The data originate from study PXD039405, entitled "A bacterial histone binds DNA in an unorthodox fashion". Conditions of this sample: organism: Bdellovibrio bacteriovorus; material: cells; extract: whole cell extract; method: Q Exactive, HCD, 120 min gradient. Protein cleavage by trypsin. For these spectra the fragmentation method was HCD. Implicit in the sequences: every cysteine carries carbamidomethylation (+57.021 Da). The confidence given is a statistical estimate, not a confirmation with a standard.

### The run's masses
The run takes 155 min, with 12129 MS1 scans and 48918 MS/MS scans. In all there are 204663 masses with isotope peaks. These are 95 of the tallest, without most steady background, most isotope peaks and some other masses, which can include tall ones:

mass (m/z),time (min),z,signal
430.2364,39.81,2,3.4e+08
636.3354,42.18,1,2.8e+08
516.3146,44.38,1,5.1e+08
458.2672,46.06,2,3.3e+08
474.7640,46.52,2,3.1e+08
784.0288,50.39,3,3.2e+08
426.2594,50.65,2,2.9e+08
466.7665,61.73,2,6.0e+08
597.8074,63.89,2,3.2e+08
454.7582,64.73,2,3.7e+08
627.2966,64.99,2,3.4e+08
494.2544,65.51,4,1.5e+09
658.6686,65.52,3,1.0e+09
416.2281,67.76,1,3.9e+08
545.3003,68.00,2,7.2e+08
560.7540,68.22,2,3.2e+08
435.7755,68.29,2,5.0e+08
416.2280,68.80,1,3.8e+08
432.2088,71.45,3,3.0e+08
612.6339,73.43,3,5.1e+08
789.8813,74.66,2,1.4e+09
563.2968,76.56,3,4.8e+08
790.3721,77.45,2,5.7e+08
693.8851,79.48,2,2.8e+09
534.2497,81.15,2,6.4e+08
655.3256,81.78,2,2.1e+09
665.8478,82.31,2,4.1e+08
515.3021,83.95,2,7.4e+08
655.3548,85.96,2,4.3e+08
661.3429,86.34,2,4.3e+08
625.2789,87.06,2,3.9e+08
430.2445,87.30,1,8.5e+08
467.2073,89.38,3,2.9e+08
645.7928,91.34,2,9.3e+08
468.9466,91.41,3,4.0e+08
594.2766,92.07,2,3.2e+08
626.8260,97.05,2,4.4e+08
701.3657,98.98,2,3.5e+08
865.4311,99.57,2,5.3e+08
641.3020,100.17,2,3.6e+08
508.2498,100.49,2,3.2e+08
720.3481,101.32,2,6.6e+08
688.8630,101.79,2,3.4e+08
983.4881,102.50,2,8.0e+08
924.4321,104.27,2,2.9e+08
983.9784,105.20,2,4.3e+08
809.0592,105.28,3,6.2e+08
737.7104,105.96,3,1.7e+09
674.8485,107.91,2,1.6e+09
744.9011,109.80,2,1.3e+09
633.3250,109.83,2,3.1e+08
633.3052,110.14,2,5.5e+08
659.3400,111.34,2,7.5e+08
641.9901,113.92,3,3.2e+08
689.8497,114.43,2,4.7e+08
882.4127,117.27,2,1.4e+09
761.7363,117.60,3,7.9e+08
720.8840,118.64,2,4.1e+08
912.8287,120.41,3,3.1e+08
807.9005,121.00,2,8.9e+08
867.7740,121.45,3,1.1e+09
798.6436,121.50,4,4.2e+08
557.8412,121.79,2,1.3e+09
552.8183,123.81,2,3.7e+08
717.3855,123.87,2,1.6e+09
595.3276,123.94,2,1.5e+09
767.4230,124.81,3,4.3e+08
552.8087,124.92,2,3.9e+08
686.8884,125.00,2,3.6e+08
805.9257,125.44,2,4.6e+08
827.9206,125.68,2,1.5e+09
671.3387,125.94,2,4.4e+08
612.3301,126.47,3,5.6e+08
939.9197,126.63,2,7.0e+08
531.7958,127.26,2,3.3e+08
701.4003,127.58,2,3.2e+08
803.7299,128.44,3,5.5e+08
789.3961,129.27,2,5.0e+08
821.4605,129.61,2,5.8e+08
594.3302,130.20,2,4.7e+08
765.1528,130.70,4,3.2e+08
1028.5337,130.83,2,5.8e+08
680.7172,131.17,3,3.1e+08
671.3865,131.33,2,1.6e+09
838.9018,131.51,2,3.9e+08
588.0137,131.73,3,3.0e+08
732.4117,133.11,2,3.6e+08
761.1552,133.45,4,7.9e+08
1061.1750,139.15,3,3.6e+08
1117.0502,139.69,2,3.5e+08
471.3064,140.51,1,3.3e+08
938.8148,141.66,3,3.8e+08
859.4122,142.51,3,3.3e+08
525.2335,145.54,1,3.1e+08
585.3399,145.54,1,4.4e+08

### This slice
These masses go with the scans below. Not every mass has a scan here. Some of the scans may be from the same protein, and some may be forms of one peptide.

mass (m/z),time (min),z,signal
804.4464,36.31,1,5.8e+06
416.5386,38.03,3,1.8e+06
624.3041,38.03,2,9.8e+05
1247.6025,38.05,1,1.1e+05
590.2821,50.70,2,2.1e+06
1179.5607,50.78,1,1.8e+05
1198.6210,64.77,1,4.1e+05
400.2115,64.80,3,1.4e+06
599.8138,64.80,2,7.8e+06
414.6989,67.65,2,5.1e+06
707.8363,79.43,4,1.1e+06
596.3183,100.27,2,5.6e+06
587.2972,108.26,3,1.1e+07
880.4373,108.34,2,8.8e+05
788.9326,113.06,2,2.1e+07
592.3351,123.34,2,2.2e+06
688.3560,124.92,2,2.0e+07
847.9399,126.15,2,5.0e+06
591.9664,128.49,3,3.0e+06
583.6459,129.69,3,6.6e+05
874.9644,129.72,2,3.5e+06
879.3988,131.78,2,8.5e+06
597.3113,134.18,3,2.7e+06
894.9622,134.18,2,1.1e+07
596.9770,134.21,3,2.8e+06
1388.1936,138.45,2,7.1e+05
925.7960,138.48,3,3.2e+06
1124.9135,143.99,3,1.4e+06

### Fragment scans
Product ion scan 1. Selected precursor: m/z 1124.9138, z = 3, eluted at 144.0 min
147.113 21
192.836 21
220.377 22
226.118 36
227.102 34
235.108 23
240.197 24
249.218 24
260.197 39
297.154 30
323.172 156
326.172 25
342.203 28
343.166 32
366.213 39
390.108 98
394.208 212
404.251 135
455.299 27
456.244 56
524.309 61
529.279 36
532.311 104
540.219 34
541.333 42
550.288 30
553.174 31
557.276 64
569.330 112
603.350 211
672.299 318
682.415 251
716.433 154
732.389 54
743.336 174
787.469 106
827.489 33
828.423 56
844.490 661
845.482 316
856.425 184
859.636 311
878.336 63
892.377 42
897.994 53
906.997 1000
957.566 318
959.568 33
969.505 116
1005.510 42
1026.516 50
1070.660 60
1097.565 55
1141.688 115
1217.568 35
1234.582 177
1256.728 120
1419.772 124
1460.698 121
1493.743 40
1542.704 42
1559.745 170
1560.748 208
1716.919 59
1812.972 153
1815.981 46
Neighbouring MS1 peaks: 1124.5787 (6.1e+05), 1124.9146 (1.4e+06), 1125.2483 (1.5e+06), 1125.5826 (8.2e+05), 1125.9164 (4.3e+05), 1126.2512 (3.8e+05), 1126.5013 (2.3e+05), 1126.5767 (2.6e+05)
Assignments: y1 = 147.113; y2 = 260.197; y4 = 404.251; y5 = 532.311; y6 = 603.350; y7 = 716.433; y8 = 787.469; y9 = 844.490; y10 = 957.566; y11 = 1070.660; y12 = 1141.688; y13 = 1256.728; y14 = 1419.772; y18 = 1812.972; y18(2+) = 906.997; b4 = 343.166; b5 = 456.244; b6 = 569.330; b7 = 682.415; b8 = 845.482; b9 = 1005.510; b11 = 1234.582; b14 = 1559.745; y18-H2O(2+) = 897.994; b11-NH3 = 1217.568; b14-NH3 = 1542.704; a6 = 541.333; PQ internal = 226.118; PE internal = 227.102; AY internal = 235.108; PQA internal = 297.154; PPQ internal = 323.172; PEV internal = 326.172; DLL internal = 342.203; CND internal = 390.108; PPQA internal = 394.208; YCND internal = 553.174; PPQAY internal = 557.276; PPQAYD internal = 672.299; b14 M+1 = 1560.748
Top hit: AGVDLLLYCNDPEVPPQAYDAILGALAQGSLK at M+1
Confidence in the match: 0.99
Also possible: none in contention
Source protein: beta-N-acetylhexosaminidase (bglX2, Q6MRE1)

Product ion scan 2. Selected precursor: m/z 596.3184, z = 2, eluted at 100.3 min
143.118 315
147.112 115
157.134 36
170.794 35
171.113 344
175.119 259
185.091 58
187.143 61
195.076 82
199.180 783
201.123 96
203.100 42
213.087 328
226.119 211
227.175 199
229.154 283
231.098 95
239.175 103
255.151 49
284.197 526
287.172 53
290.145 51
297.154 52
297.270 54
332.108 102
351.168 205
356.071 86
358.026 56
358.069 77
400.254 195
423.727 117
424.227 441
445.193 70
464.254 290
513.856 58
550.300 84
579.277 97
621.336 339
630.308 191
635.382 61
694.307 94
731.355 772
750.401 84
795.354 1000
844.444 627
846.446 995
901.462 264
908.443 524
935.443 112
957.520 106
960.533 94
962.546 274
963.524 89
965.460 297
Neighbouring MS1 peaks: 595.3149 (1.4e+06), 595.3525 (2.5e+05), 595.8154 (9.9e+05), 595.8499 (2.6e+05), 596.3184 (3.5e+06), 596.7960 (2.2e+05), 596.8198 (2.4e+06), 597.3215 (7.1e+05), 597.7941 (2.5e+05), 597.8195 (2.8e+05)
Assignments: y1 = 147.112; y3 = 351.168; y4 = 464.254; y5 = 579.277; y5(2+) = 290.145; y6 = 694.307; y7 = 795.354; y8 = 908.443; b2 = 171.113; b3 = 284.197; y3-CH4SO = 287.172; y4-CH4SO = 400.254; y6-CH4SO = 630.308; y7-CH4SO = 731.355; y8-CH4SO = 844.444; y9-CH4SO = 957.520; a2 = 143.118; TDD internal = 332.108; ITDD internal = 445.193
Top hit: GLIITDDLGM(+15.99)K
Confidence in the match: 0.99
Also possible: none in contention
Source protein: beta-N-acetylhexosaminidase (bglX2, Q6MRE1)

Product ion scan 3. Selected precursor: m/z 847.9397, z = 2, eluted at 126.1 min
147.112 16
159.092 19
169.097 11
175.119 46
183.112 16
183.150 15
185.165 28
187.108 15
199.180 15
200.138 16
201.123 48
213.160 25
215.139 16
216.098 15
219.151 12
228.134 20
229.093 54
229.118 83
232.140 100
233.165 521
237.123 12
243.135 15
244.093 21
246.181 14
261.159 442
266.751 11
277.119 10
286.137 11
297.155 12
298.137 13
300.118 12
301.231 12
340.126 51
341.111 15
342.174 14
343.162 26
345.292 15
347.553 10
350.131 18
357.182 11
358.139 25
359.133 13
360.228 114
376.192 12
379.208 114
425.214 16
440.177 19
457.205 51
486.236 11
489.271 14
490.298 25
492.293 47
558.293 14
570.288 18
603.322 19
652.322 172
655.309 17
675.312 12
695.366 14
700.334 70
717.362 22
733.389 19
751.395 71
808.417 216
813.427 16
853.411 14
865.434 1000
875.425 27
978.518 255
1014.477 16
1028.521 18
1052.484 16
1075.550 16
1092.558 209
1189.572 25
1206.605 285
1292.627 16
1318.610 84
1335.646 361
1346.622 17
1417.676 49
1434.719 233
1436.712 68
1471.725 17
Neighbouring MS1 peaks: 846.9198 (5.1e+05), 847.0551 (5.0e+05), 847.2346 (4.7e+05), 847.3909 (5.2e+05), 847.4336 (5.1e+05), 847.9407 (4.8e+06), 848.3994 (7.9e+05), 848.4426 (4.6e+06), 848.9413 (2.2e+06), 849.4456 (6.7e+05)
Assignments: y1 = 175.119; y2 = 232.140; y3 = 379.208; y4 = 492.293; y5 = 652.322; y6 = 751.395; y7 = 808.417; y8 = 865.434; y9 = 978.518; y10 = 1092.558; y11 = 1206.605; y12 = 1335.646; y13 = 1434.719; b2 = 261.159; b3 = 360.228; b4 = 489.271; b6 = 717.362; y11-NH3 = 1189.572; y12-NH3 = 1318.610; y13-NH3 = 1417.676; b6-NH3 = 700.334; a2 = 233.165; IV-CO internal = 185.165; NI-CO internal = 200.138; VE-CO internal = 201.123; IV internal = 213.160; EN-CO internal = 216.098; NI internal = 228.134; NN internal = 229.093; VE internal = 229.118; EN internal = 244.093; NNI internal = 342.174; VEN internal = 343.162; VENN internal = 457.205
Top hit: FIVENNIGGVCLFGR
Confidence in the match: 0.99
Also possible: none in contention
Source protein: beta-N-acetylhexosaminidase (bglX2, Q6MRE1)

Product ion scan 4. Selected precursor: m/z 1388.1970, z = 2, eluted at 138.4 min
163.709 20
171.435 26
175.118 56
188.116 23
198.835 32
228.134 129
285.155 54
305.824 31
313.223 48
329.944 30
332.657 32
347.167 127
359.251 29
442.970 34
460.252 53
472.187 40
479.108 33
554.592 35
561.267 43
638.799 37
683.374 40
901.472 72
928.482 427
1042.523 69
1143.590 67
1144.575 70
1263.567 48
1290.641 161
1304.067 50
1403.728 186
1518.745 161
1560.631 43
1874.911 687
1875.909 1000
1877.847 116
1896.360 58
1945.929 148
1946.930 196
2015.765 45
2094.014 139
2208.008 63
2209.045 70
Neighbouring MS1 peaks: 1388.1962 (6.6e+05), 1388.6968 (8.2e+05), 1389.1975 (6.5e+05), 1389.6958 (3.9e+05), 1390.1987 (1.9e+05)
Assignments: y1 = 175.118; y3 = 347.167; y4 = 460.252; y9 = 928.482; y10 = 1042.523; y11 = 1143.590; y12 = 1290.641; y13 = 1403.728; y14 = 1518.745; y17 = 1874.911; y18 = 1945.929; y20 = 2208.008; b3 = 228.134; b7 = 683.374; b9 = 901.472; GIN internal = 285.155; PCVD internal = 472.187; y17 M+1 = 1875.909; y18 M+1 = 1946.930
Top hit: AVGINLDFAPCVDIFTNPGNTVIGDR
Confidence in the match: 0.99
Also possible: none in contention
Source protein: beta-N-acetylhexosaminidase (bglX2, Q6MRE1)

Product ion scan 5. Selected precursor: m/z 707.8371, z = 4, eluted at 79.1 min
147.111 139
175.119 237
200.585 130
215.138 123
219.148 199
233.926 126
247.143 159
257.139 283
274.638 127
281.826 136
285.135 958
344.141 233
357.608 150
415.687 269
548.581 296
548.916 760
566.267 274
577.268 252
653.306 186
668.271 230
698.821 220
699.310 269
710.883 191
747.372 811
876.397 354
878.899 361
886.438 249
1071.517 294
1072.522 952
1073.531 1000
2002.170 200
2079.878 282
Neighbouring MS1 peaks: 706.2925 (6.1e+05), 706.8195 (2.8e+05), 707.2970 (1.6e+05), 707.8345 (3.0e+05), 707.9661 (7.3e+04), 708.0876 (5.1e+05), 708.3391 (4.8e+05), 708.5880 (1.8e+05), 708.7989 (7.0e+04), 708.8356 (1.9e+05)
Assignments: y1 = 175.119; y6 = 747.372; y7 = 876.397; y9 = 1072.522; b2 = 285.135; b15(3+) = 548.581; b16(2+) = 878.899; b8-H2O(2+) = 415.687; a2 = 257.139; TI internal = 215.138; y9 M+1 = 1073.531
Top hit: HFPGHGNTIVDSHEDLPVENTDLER
Confidence in the match: 0.90
Also possible: none in contention
Source protein: beta-N-acetylhexosaminidase (bglX2, Q6MRE1)

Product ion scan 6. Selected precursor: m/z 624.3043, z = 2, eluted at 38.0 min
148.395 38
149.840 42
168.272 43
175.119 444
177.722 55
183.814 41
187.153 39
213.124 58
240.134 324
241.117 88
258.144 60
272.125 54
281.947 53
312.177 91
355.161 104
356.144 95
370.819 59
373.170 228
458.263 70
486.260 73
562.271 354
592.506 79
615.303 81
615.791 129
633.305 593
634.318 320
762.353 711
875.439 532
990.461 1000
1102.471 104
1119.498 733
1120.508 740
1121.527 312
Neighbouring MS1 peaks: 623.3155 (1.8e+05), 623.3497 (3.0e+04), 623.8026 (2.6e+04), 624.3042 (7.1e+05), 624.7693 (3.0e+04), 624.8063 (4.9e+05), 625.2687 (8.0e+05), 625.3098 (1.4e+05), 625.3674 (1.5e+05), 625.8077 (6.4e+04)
Assignments: y1 = 175.119; y2 = 312.177; y4 = 562.271; y5 = 633.305; y6 = 762.353; y7 = 875.439; y8 = 990.461; y9 = 1119.498; b2 = 258.144; b3 = 373.170; b4 = 486.260; b5 = 615.303; y9-NH3 = 1102.471; b2-H2O = 240.134; b2-NH3 = 241.117; b3-H2O = 355.161; b3-NH3 = 356.144; a4 = 458.263; precursor-NH3(2+) = 615.791; y9 M+1 = 1120.508
Top hit: KEDLEASYHR
Confidence in the match: 0.99
Also possible: none in contention
Source protein: beta-N-acetylhexosaminidase (bglX2, Q6MRE1)

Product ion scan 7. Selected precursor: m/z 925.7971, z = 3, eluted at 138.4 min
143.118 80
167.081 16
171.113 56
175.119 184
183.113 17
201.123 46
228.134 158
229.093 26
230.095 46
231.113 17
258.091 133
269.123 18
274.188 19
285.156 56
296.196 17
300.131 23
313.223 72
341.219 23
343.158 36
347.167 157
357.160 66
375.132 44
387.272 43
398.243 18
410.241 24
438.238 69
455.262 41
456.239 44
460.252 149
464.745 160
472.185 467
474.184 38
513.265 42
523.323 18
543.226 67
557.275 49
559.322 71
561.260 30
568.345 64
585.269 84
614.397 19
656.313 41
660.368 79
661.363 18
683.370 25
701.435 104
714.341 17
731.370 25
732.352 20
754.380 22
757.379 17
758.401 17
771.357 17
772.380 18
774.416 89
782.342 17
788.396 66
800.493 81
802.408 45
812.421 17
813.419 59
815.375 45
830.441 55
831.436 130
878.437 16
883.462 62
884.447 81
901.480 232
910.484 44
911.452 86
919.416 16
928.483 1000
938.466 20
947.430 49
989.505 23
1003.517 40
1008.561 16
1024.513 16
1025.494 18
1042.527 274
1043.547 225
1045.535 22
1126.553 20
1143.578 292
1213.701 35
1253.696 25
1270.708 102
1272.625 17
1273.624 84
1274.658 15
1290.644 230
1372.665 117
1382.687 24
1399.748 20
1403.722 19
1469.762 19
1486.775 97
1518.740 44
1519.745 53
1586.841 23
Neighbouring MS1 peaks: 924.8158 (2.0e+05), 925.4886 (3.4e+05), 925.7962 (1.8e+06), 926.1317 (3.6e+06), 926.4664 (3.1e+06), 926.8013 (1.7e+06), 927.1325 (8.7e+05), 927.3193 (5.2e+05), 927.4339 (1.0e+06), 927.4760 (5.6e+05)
Same neutral mass as scan 4, at another charge and at about the same time. Shared peaks include that scan's y3, y4, y9, y10, y11, y12, y13 and y14.
Assignments: y1 = 175.119; y3 = 347.167; y4 = 460.252; y5 = 559.322; y6 = 660.368; y7 = 774.416; y8 = 831.436; y9 = 928.483; y9(2+) = 464.745; y10 = 1042.527; y11 = 1143.578; y12 = 1290.644; y13 = 1403.722; y14 = 1518.740; b2 = 171.113; b3 = 228.134; b4 = 341.219; b5 = 455.262; b6 = 568.345; b7 = 683.370; b8 = 830.441; b9 = 901.480; b13 = 1372.665; y7-NH3 = 757.379; y9-H2O = 910.484; y9-NH3 = 911.452; y9-NH3(2+) = 456.239; y10-H2O = 1024.513; y10-NH3 = 1025.494; y11-NH3 = 1126.553; y12-H2O = 1272.625; y12-NH3 = 1273.624; b5-NH3 = 438.238; b8-H2O = 812.421; b8-NH3 = 813.419; b9-H2O = 883.462; b9-NH3 = 884.447; a2 = 143.118; a4 = 313.223; TV-H2O internal = 183.113; TV internal = 201.123; PC-CO internal = 230.095; PC internal = 258.091; NPG internal = 269.123; GIN internal = 285.156; PCV internal = 357.160; CVD internal = 375.132; PCVD internal = 472.185; PCVDI internal = 585.269; y14 M+1 = 1519.745
Top hit: AVGINLDFAPCVDIFTNPGNTVIGDR
Confidence in the match: 0.99
Also possible: none in contention
Source protein: beta-N-acetylhexosaminidase (bglX2, Q6MRE1)

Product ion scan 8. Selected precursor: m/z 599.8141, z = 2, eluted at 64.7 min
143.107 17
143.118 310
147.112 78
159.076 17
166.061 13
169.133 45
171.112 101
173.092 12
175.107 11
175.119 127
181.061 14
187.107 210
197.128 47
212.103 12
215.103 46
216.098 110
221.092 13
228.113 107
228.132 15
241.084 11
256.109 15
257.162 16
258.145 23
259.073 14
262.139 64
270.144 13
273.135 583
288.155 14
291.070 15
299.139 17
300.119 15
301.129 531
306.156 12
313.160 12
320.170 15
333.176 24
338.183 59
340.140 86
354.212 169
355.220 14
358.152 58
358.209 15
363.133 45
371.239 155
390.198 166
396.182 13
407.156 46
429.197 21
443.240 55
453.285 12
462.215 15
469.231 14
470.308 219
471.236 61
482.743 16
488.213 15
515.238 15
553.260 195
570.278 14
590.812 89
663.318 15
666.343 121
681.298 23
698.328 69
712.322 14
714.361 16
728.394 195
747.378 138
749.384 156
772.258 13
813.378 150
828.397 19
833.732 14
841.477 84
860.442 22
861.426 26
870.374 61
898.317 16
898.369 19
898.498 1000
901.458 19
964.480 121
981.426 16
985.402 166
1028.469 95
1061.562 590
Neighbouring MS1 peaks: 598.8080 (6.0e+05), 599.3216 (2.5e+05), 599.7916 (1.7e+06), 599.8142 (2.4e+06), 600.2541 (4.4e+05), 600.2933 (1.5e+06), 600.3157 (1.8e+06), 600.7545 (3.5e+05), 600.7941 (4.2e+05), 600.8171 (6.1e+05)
Assignments: y1 = 175.119; y3 = 371.239; y4 = 470.308; y6 = 728.394; y7 = 841.477; y8 = 898.498; y9 = 1061.562; b2 = 301.129; b3 = 358.152; b4 = 471.236; y2-NH3 = 257.162; y3-NH3 = 354.212; y4-NH3 = 453.285; b3-H2O = 340.140; a2 = 273.135; a4 = 443.240; precursor-H2O(2+) = 590.812; VP-CO internal = 169.133; VP internal = 197.128; YG internal = 221.092; GIEE internal = 429.197
Top hit: HYGIEEVPVR
Confidence in the match: 0.99
Also possible: none in contention
Source protein: beta-N-acetylhexosaminidase (bglX2, Q6MRE1)
Probably mixed in: GISQM(+15.99)IYGADK [z=2] - y1 = 147.112; b2 = 171.112; b3 = 258.145; y2 = 262.139; y3 = 333.176; y4 = 390.198; y5 = 553.260; y6 = 666.343; y7 = 813.378; y9 = 1028.469

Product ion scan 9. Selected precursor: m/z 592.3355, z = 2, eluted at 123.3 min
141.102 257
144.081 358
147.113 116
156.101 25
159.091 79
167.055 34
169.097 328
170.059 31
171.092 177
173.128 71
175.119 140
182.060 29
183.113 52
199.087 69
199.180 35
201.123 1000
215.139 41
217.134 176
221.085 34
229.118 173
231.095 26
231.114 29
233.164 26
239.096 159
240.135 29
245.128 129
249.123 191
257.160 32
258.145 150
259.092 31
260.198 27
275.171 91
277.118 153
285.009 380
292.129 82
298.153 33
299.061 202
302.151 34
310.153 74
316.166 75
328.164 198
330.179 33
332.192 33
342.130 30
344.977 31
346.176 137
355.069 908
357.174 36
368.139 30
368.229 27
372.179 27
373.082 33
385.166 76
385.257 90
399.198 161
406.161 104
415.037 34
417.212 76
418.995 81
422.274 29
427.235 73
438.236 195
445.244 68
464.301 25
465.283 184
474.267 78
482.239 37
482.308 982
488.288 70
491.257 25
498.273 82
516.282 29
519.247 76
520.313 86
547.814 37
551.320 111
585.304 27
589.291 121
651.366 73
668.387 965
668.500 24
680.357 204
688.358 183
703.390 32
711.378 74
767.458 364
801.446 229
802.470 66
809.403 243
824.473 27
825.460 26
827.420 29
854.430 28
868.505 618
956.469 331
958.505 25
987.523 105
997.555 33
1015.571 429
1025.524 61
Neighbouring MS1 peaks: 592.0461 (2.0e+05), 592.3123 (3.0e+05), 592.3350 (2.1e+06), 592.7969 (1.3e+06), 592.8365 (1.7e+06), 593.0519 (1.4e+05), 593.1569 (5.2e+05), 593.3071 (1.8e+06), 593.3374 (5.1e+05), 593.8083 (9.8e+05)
Assignments: y1 = 175.119; y3 = 385.257; y4 = 482.308; y5 = 668.387; y6 = 767.458; y7 = 868.505; y8 = 1015.571; b2 = 169.097; b3 = 316.166; b4 = 417.212; b5 = 516.282; y3-NH3 = 368.229; y4-H2O = 464.301; y4-NH3 = 465.283; y5-NH3 = 651.366; y8-H2O = 997.555; y9-H2O(2+) = 547.814; b3-H2O = 298.153; b4-H2O = 399.198; b5-H2O = 498.273; a2 = 141.102; a5 = 488.288; PFT-H2O internal = 328.164; PFT internal = 346.176; PFTV internal = 445.244; immonium W = 159.091
Top hit: APFTVWPPLR
Confidence in the match: 0.99
Also possible: none in contention
Source protein: beta-N-acetylhexosaminidase (bglX2, Q6MRE1)
Probably mixed in: DIFEEIYQK [z=2] - y1 = 147.113; b2 = 229.118; y2 = 275.171; y3 = 438.236; y4 = 551.320; y5 = 680.357; y6 = 809.403; y7 = 956.469

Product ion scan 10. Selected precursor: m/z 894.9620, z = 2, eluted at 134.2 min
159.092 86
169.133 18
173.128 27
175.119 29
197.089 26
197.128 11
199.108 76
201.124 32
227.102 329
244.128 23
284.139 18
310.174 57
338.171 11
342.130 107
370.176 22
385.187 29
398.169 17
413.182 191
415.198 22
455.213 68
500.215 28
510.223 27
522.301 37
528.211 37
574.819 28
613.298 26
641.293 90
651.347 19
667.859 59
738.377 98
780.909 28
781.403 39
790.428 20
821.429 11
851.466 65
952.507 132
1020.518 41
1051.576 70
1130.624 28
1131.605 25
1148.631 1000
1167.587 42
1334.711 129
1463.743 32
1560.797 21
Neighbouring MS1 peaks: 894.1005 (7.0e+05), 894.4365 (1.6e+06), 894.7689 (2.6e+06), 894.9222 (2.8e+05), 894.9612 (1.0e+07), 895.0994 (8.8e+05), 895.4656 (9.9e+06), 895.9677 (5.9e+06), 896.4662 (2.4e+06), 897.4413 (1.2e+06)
Assignments: y1 = 175.119; y4 = 522.301; y5 = 651.347; y6 = 738.377; y7 = 851.466; y8 = 952.507; y9 = 1051.576; y10 = 1148.631; y10(2+) = 574.819; y11 = 1334.711; y11(2+) = 667.859; y12 = 1463.743; y13 = 1560.797; y13(2+) = 780.909; b4 = 455.213; b5 = 641.293; y10-H2O = 1130.624; y10-NH3 = 1131.605; a2 = 201.124; a5 = 613.298; PV-CO internal = 169.133; PV internal = 197.128; PE-CO internal = 199.108; PE internal = 227.102; WP internal = 284.139; DPE internal = 342.130; PEW internal = 413.182; DPEW internal = 528.211; immonium W = 159.092
Top hit: IDPEWPVTLSETFVR
Confidence in the match: 0.99
Also possible: none in contention
Source protein: beta-N-acetylhexosaminidase (bglX2, Q6MRE1)

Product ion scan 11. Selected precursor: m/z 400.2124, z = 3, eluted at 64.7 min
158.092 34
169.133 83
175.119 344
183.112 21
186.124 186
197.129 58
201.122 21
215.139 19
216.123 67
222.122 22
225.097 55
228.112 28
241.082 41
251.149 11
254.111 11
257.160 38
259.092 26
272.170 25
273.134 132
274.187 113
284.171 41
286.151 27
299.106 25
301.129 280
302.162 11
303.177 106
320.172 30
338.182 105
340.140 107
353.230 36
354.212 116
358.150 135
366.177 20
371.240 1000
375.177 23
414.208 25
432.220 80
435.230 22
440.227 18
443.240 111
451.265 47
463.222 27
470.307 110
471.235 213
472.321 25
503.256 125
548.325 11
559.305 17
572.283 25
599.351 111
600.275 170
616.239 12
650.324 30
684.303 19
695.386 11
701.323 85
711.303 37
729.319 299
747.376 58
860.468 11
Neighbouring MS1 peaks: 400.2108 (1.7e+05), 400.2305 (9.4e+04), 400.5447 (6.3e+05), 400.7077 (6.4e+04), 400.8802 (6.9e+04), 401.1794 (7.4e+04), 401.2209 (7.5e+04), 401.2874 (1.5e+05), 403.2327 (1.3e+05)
The same neutral mass as scan 8, in a different charge state and at about the same time. Recurring here: that scan's b2, b3, b4, y1, y3 and y4.
Assignments: y1 = 175.119; y2 = 274.187; y3 = 371.240; y3(2+) = 186.124; y4 = 470.307; y5 = 599.351; b2 = 301.129; b3 = 358.150; b4 = 471.235; b5 = 600.275; b6 = 729.319; b8(2+) = 463.222; y1-NH3 = 158.092; y2-NH3 = 257.160; y3-H2O = 353.230; y3-NH3 = 354.212; b3-H2O = 340.140; b6-H2O = 711.303; a2 = 273.134; a4 = 443.240; a5 = 572.283; a6 = 701.323; VP-CO internal = 169.133; VP internal = 197.129; EE-H2O internal = 241.082; EE internal = 259.092
Top hit: HYGIEEVPVR
Confidence in the match: 0.99
Also possible: none in contention
Source protein: beta-N-acetylhexosaminidase (bglX2, Q6MRE1)

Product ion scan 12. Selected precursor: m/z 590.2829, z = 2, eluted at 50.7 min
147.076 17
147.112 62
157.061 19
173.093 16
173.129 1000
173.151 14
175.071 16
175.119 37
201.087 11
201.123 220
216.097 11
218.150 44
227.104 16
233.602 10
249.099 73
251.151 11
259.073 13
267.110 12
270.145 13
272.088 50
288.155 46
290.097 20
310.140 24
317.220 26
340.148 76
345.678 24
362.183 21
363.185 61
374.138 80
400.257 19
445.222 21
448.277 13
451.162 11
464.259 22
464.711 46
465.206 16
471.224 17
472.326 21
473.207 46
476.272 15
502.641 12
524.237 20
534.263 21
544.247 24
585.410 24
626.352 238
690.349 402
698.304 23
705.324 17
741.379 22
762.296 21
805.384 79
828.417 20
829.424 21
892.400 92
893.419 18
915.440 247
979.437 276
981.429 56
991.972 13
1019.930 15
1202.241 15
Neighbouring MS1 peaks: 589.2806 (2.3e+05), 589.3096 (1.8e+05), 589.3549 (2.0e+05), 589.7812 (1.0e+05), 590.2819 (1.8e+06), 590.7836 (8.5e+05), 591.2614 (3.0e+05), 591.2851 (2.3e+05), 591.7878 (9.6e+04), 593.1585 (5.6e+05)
Assignments: y1 = 147.112; y2 = 218.150; y3 = 317.220; y4 = 464.259; y6 = 690.349; y6(2+) = 345.678; y7 = 805.384; y8 = 892.400; y9 = 979.437; b2 = 201.123; b3 = 288.155; y4-CH4SO = 400.257; y6-CH4SO = 626.352; y7-CH4SO = 741.379; y9-CH4SO = 915.440; b3-H2O = 270.145; b7-H2O = 698.304; a2 = 173.129; SS-CO internal = 147.076; SS-H2O internal = 157.061; SS internal = 175.071; PE internal = 227.104; SSD-H2O internal = 272.088; SSD internal = 290.097; PEM(+15.99) internal = 374.138; PEM(+15.99)V internal = 473.207; PEM(+15.99)VA internal = 544.247
Top hit: SISSDPEM(+15.99)VAK
Confidence in the match: 0.99
Also possible: none in contention
Source protein: beta-N-acetylhexosaminidase (bglX2, Q6MRE1)

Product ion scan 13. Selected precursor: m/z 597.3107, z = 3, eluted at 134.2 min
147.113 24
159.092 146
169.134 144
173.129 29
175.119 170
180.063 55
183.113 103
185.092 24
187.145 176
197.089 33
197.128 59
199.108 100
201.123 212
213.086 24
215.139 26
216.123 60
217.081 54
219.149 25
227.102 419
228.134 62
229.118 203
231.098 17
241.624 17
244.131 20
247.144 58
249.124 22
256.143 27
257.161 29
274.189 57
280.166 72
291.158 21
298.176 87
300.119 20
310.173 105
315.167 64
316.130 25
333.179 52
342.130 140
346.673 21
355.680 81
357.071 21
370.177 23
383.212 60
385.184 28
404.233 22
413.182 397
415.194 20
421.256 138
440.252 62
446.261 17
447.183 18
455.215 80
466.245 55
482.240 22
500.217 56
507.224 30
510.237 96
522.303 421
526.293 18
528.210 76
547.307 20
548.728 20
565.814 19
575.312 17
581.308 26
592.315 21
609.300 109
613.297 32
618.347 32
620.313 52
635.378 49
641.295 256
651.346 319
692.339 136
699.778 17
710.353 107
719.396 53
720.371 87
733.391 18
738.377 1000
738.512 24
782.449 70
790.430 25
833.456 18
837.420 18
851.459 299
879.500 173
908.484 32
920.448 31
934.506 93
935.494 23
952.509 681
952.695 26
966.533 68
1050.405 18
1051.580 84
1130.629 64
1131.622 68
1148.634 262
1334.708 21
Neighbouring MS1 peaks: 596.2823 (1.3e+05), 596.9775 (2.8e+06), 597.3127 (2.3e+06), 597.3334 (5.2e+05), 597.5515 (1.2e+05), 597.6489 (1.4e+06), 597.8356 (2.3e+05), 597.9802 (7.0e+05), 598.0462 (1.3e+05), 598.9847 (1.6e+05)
Assignments: y1 = 175.119; y2 = 274.189; y3 = 421.256; y4 = 522.303; y5 = 651.346; y6 = 738.377; y7 = 851.459; y8 = 952.509; y9 = 1051.580; y9(2+) = 526.293; y10 = 1148.634; y11 = 1334.708; b2 = 229.118; b4 = 455.215; b5 = 641.295; b7 = 837.420; y2-NH3 = 257.161; y3-NH3 = 404.233; y6-H2O = 720.371; y7-H2O = 833.456; y8-H2O = 934.506; y8-NH3 = 935.494; y10-H2O = 1130.629; y10-H2O(2+) = 565.814; b8-H2O = 920.448; a2 = 201.123; a3 = 298.176; a5 = 613.297; PV-CO internal = 169.134; DP-CO internal = 185.092; TL-CO internal = 187.145; PV internal = 197.128; PE-CO internal = 199.108; DP internal = 213.086; TL internal = 215.139; SE internal = 217.081; FV-CO internal = 219.149; PE internal = 227.102; ET internal = 231.098; FV internal = 247.144; TF internal = 249.124; EW internal = 316.130; DPE internal = 342.130; PEW internal = 413.182; PEWP internal = 510.237; DPEW internal = 528.210; PEWPV internal = 609.300; PEWPVT internal = 710.353; immonium W = 159.092
Top hit: IDPEWPVTLSETFVR at M+1
Confidence in the match: 0.99
Also possible: none in contention
Source protein: beta-N-acetylhexosaminidase (bglX2, Q6MRE1)

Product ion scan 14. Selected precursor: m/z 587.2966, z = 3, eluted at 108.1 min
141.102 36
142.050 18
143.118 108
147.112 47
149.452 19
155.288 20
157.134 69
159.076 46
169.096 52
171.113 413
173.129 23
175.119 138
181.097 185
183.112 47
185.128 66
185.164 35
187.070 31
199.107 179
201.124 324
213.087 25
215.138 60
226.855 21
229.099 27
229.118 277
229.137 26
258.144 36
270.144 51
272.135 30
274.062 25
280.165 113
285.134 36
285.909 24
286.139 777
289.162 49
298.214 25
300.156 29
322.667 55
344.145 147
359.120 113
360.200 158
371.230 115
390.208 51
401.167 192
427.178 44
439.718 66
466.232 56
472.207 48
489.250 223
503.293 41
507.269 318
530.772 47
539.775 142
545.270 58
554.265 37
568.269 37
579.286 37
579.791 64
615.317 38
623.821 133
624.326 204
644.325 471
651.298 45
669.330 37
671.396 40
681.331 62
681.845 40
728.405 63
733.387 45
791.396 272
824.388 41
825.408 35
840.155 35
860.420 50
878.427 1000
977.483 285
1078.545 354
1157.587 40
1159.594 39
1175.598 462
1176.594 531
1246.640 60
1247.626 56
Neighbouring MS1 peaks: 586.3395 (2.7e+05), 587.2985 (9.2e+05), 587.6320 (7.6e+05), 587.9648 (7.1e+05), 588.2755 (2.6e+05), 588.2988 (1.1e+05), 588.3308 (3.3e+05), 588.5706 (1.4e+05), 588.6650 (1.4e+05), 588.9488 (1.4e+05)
Assignments: y1 = 175.119; y2 = 289.162; y3 = 360.200; y4 = 507.269; y5 = 644.325; y5(2+) = 322.667; y6 = 791.396; y7 = 878.427; y7(2+) = 439.718; y8(2+) = 489.250; y9 = 1078.545; y9(2+) = 539.775; y10 = 1175.598; y11 = 1246.640; y11(2+) = 623.821; y12(2+) = 681.331; b2 = 171.113; b3 = 286.139; y2-NH3 = 272.135; y7-H2O = 860.420; y9-H2O(2+) = 530.772; y10-H2O = 1157.587; y10-NH3(2+) = 579.791; a2 = 143.118; a3 = 258.144; AP-CO internal = 141.102; DA-CO internal = 159.076; AP internal = 169.096; TV-CO internal = 173.129; PT-H2O internal = 181.097; TV-H2O internal = 183.112; DA internal = 187.070; PT internal = 199.107; TV internal = 201.124; DL internal = 229.118; APT internal = 270.144; FH internal = 285.134; LDA internal = 300.156; DLD internal = 344.145; GDLD internal = 401.167; y11(2+) M+1 = 624.326; y10 M+1 = 1176.594
Top hit: LGDLDAPTVSFHFANR
Confidence in the match: 0.99
Also possible: none in contention
Source protein: beta-N-acetylhexosaminidase (bglX2, Q6MRE1)

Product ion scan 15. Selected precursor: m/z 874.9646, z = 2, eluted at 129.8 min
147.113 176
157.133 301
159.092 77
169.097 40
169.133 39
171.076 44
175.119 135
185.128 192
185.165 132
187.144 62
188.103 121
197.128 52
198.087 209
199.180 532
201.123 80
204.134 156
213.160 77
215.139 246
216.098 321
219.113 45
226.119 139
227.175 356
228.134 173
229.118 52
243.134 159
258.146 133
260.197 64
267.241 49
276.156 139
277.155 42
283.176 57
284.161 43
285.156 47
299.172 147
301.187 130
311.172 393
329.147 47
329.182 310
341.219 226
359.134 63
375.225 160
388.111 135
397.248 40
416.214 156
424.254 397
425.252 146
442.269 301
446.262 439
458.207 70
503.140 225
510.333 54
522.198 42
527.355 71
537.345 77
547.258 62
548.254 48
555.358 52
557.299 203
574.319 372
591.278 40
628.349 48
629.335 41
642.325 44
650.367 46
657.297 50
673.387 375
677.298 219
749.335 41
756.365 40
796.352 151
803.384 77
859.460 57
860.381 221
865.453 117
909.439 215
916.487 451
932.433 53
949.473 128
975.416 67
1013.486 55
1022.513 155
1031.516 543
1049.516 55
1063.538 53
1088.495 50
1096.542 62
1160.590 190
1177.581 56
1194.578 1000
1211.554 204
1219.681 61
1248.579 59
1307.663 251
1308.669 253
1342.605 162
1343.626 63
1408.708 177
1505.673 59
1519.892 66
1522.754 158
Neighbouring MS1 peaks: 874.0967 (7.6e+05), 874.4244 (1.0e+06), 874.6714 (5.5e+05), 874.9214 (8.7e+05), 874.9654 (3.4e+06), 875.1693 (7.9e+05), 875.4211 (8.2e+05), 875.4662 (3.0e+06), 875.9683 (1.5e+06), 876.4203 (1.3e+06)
Assignments: y1 = 147.113; y2 = 276.156; y3 = 375.225; y4 = 446.262; y5 = 574.319; y6 = 673.387; y7 = 859.460; y8 = 916.487; y9 = 1031.516; y10 = 1194.578; y11 = 1307.663; y12 = 1408.708; y13 = 1522.754; b2 = 227.175; b3 = 341.219; b4 = 442.269; y2-H2O = 258.146; b4-H2O = 424.254; b5-H2O = 537.345; a2 = 199.180; TL-CO internal = 187.144; NT-CO internal = 188.103; TL-H2O internal = 197.128; NT-H2O internal = 198.087; VE-CO internal = 201.123; TL internal = 215.139; NT internal = 216.098; LN internal = 228.134; VE internal = 229.118; LY internal = 277.155; VQA internal = 299.172; LNT-H2O internal = 311.172; LNT internal = 329.182; DGW internal = 359.134; YDGW internal = 522.198; immonium W = 159.092; y11 M+1 = 1308.669
Top hit: LLNTLYDGWVQAVEK
Confidence in the match: 0.99
Also possible: none in contention
Source protein: Flagellar secretion chaperone FliS (fliS, Q6MQ70)

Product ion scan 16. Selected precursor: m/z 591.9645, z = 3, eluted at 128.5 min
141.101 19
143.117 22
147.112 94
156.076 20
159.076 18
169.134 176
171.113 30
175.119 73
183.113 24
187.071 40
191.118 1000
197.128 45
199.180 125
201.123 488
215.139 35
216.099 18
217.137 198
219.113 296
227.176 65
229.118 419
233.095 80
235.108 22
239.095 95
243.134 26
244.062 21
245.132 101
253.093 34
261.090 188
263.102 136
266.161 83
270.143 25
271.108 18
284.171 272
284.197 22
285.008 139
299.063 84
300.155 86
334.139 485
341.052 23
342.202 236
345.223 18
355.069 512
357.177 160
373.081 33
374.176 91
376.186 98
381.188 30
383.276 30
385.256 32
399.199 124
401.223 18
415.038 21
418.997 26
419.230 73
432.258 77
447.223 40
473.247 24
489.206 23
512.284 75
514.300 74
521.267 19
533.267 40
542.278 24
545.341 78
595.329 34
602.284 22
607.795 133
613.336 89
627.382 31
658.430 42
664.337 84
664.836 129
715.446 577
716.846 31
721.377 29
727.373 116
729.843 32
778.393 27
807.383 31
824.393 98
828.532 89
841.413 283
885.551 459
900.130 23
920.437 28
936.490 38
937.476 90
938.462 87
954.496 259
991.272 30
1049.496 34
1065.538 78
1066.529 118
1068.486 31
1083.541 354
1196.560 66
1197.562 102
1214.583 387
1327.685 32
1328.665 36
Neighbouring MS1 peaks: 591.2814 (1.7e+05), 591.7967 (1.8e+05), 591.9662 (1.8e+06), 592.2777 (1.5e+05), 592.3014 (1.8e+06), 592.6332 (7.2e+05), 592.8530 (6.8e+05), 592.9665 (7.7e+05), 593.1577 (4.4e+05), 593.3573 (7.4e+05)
Assignments: y1 = 147.112; y2 = 284.171; y3 = 399.199; y4 = 512.284; y5 = 613.336; y6 = 727.373; y7 = 841.413; y8 = 954.496; y9 = 1083.541; y9(2+) = 542.278; y10 = 1214.583; y10(2+) = 607.795; y11(2+) = 664.337; y13(2+) = 778.393; b2 = 219.113; b3 = 334.139; b4 = 447.223; y2-H2O = 266.161; y3-H2O = 381.188; y7-NH3 = 824.393; y8-H2O = 936.490; y8-NH3 = 937.476; y9-H2O = 1065.538; y9-H2O(2+) = 533.267; y10-H2O = 1196.560; y10-NH3 = 1197.562; a2 = 191.118; a4 = 419.230; TL-H2O internal = 197.128; II-CO internal = 199.180; DI-CO internal = 201.123; TL internal = 215.139; NT internal = 216.099; IM-CO internal = 217.137; II internal = 227.176; DI internal = 229.118; ME-CO internal = 233.095; FD-CO internal = 235.108; EL internal = 243.134; IM internal = 245.132; DH internal = 253.093; ME internal = 261.090; FD internal = 263.102; DII internal = 342.202; IME internal = 374.176; FDI internal = 376.186; y11(2+) M+1 = 664.836
Top hit: AFDIIMELNNTLDHK
Confidence in the match: 0.99
Also possible: none in contention
Source protein: Flagellar secretion chaperone FliS (fliS, Q6MQ70)
Probably mixed in: DAIGIGLLSVAR [z=2] - y1 = 175.119; b2 = 187.071; b3 = 300.155; y3 = 345.223; b4 = 357.177; y4 = 432.258; y5 = 545.341; y7 = 715.446; y8 = 828.532; y9 = 885.551

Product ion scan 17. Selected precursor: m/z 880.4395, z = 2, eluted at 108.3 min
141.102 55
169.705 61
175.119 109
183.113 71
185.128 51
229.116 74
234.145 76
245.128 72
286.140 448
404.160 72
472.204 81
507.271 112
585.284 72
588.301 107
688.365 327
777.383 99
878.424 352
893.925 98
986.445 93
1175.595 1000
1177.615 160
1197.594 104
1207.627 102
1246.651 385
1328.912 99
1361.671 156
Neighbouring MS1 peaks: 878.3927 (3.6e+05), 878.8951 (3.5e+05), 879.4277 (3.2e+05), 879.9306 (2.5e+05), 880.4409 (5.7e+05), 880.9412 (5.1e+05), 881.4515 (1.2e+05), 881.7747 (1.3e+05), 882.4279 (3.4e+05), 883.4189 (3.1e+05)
Same neutral mass as scan 14, at another charge and at about the same time. The peaks in common include scan 14's b3, y1, y4, y7, y10 and y11.
Assignments: y1 = 175.119; y4 = 507.271; y7 = 878.424; y10 = 1175.595; y10(2+) = 588.301; y11 = 1246.651; y12 = 1361.671; b3 = 286.140; b6 = 585.284; DL internal = 229.116
Top hit: LGDLDAPTVSFHFANR
Confidence in the match: 0.90
Also possible: none in contention
Source protein: beta-N-acetylhexosaminidase (bglX2, Q6MRE1)

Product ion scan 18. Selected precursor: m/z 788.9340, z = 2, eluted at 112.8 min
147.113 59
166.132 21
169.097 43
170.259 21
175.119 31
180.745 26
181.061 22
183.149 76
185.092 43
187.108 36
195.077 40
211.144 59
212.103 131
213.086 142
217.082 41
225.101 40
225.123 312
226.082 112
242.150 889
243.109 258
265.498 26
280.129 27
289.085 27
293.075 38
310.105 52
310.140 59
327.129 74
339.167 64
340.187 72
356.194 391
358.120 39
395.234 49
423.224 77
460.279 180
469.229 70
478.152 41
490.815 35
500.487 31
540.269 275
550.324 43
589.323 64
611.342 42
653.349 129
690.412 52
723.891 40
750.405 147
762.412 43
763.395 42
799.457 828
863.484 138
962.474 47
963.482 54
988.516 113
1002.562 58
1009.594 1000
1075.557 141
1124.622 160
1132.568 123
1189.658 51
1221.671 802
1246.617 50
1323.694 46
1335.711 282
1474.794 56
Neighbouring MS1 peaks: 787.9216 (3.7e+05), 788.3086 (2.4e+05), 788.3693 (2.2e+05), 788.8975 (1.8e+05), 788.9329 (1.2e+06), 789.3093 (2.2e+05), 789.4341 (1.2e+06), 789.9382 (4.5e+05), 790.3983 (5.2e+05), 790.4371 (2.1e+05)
Assignments: y1 = 147.113; y4 = 460.279; y5 = 589.323; y7 = 799.457; y9 = 1009.594; y10 = 1124.622; y11 = 1221.671; y11(2+) = 611.342; y12 = 1335.711; b2 = 242.150; b3 = 356.194; b11 = 1246.617; b2-NH3 = 225.123; b3-NH3 = 339.167; PL-CO internal = 183.149; PD-CO internal = 185.092; PL internal = 211.144; NP internal = 212.103; PD internal = 213.086; QN internal = 243.109; PDP internal = 310.140; NPD internal = 327.129; PLE internal = 340.187; PDPL internal = 423.224; PLEE internal = 469.229; PLEEA internal = 540.269; PLPLE internal = 550.324; PLEEAI internal = 653.349
Top hit: IQNPDPLPLEEAIK
Confidence in the match: 0.99
Also possible: none in contention
Source protein: beta-N-acetylhexosaminidase (bglX2, Q6MRE1)

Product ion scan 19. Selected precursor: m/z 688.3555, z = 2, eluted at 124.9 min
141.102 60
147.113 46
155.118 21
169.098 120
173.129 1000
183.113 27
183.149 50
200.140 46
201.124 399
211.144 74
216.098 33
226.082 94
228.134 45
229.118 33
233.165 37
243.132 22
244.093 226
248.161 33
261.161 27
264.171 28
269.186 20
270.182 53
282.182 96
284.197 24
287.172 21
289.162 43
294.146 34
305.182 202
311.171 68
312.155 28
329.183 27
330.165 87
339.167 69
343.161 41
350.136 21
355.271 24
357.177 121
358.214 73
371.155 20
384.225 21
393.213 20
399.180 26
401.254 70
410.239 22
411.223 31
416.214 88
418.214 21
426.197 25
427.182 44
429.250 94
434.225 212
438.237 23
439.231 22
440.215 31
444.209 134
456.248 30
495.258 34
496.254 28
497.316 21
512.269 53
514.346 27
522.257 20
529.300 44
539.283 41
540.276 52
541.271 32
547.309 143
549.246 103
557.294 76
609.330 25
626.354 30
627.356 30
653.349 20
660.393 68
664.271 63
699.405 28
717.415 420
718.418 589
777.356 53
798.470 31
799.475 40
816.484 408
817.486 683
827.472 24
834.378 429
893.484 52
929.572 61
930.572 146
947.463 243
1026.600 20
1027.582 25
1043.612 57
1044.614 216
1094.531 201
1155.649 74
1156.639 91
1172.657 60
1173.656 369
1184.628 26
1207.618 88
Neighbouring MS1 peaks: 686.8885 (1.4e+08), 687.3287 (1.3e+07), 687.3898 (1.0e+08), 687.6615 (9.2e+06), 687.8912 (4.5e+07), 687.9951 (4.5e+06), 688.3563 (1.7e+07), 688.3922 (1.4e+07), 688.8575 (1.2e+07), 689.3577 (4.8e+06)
Assignments: y3 = 289.162; y5 = 549.246; y6 = 664.271; y7 = 777.356; y8 = 834.378; y9 = 947.463; y10 = 1094.531; y11 = 1207.618; b2 = 169.098; b3 = 282.182; b4 = 429.250; b8 = 827.472; b3-H2O = 264.171; a2 = 141.102; a4 = 401.254; a8 = 799.475
Top hit: APLFIGIDMEGGR
Confidence in the match: 0.99
Also possible: none in contention
Source protein: beta-N-acetylhexosaminidase (bglX2, Q6MRE1)
Probably mixed in: TVENIVGLIEGTK [z=2] - y1 = 147.113; b2 = 201.124; y2 = 248.161; y3 = 305.182; b3 = 330.165; y4 = 434.225; b4 = 444.209; y5 = 547.309; b5 = 557.294; y6 = 660.393; y7 = 717.415; y8 = 816.484; y9 = 929.572; y10 = 1043.612; y11 = 1172.657

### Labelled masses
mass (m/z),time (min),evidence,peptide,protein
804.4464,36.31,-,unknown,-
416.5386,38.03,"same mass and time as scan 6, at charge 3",KEDLEASYHR,bglX2
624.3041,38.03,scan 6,KEDLEASYHR,bglX2
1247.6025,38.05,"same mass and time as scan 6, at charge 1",KEDLEASYHR,bglX2
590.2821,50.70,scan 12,SISSDPEM(+15.99)VAK,bglX2
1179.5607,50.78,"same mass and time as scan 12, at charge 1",SISSDPEM(+15.99)VAK,bglX2
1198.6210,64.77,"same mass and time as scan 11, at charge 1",HYGIEEVPVR,bglX2
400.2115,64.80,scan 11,HYGIEEVPVR,bglX2
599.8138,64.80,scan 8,HYGIEEVPVR,bglX2
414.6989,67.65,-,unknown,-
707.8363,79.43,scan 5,HFPGHGNTIVDSHEDLPVENTDLER,bglX2
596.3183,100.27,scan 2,GLIITDDLGM(+15.99)K,bglX2
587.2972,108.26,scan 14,LGDLDAPTVSFHFANR,bglX2
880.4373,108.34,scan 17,LGDLDAPTVSFHFANR,bglX2
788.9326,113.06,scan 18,IQNPDPLPLEEAIK,bglX2
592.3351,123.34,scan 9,APFTVWPPLR,bglX2
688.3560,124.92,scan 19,APLFIGIDMEGGR,bglX2
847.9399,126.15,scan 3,FIVENNIGGVCLFGR,bglX2
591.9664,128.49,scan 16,AFDIIMELNNTLDHK,fliS
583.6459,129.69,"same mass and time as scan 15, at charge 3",LLNTLYDGWVQAVEK,fliS
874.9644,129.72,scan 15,LLNTLYDGWVQAVEK,fliS
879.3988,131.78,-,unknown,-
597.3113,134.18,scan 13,IDPEWPVTLSETFVR at M+1,bglX2
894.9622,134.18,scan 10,IDPEWPVTLSETFVR,bglX2
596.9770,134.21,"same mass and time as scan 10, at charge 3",IDPEWPVTLSETFVR,bglX2
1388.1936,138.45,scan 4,AVGINLDFAPCVDIFTNPGNTVIGDR,bglX2
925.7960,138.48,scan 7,AVGINLDFAPCVDIFTNPGNTVIGDR,bglX2
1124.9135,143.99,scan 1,AGVDLLLYCNDPEVPPQAYDAILGALAQGSLK at M+1,bglX2

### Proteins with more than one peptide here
- Scans 1, 2, 3, 4, 5, 6, 7, 8, 9, 10, 11, 12, 13, 14, 17, 18 and 19: 13 peptides of beta-N-acetylhexosaminidase (bglX2, Q6MRE1). These scans cover residues 27-41, 67-79, 85-94, 96-111, 118-154, 174-198, 228-242, 253-263, 268-277, 281-322 and 331-344 of its 370 residues.
- Scans 15 and 16: 2 peptides of Flagellar secretion chaperone FliS (fliS, Q6MQ70). These scans cover residues 56-70 and 108-122 of its 136 residues.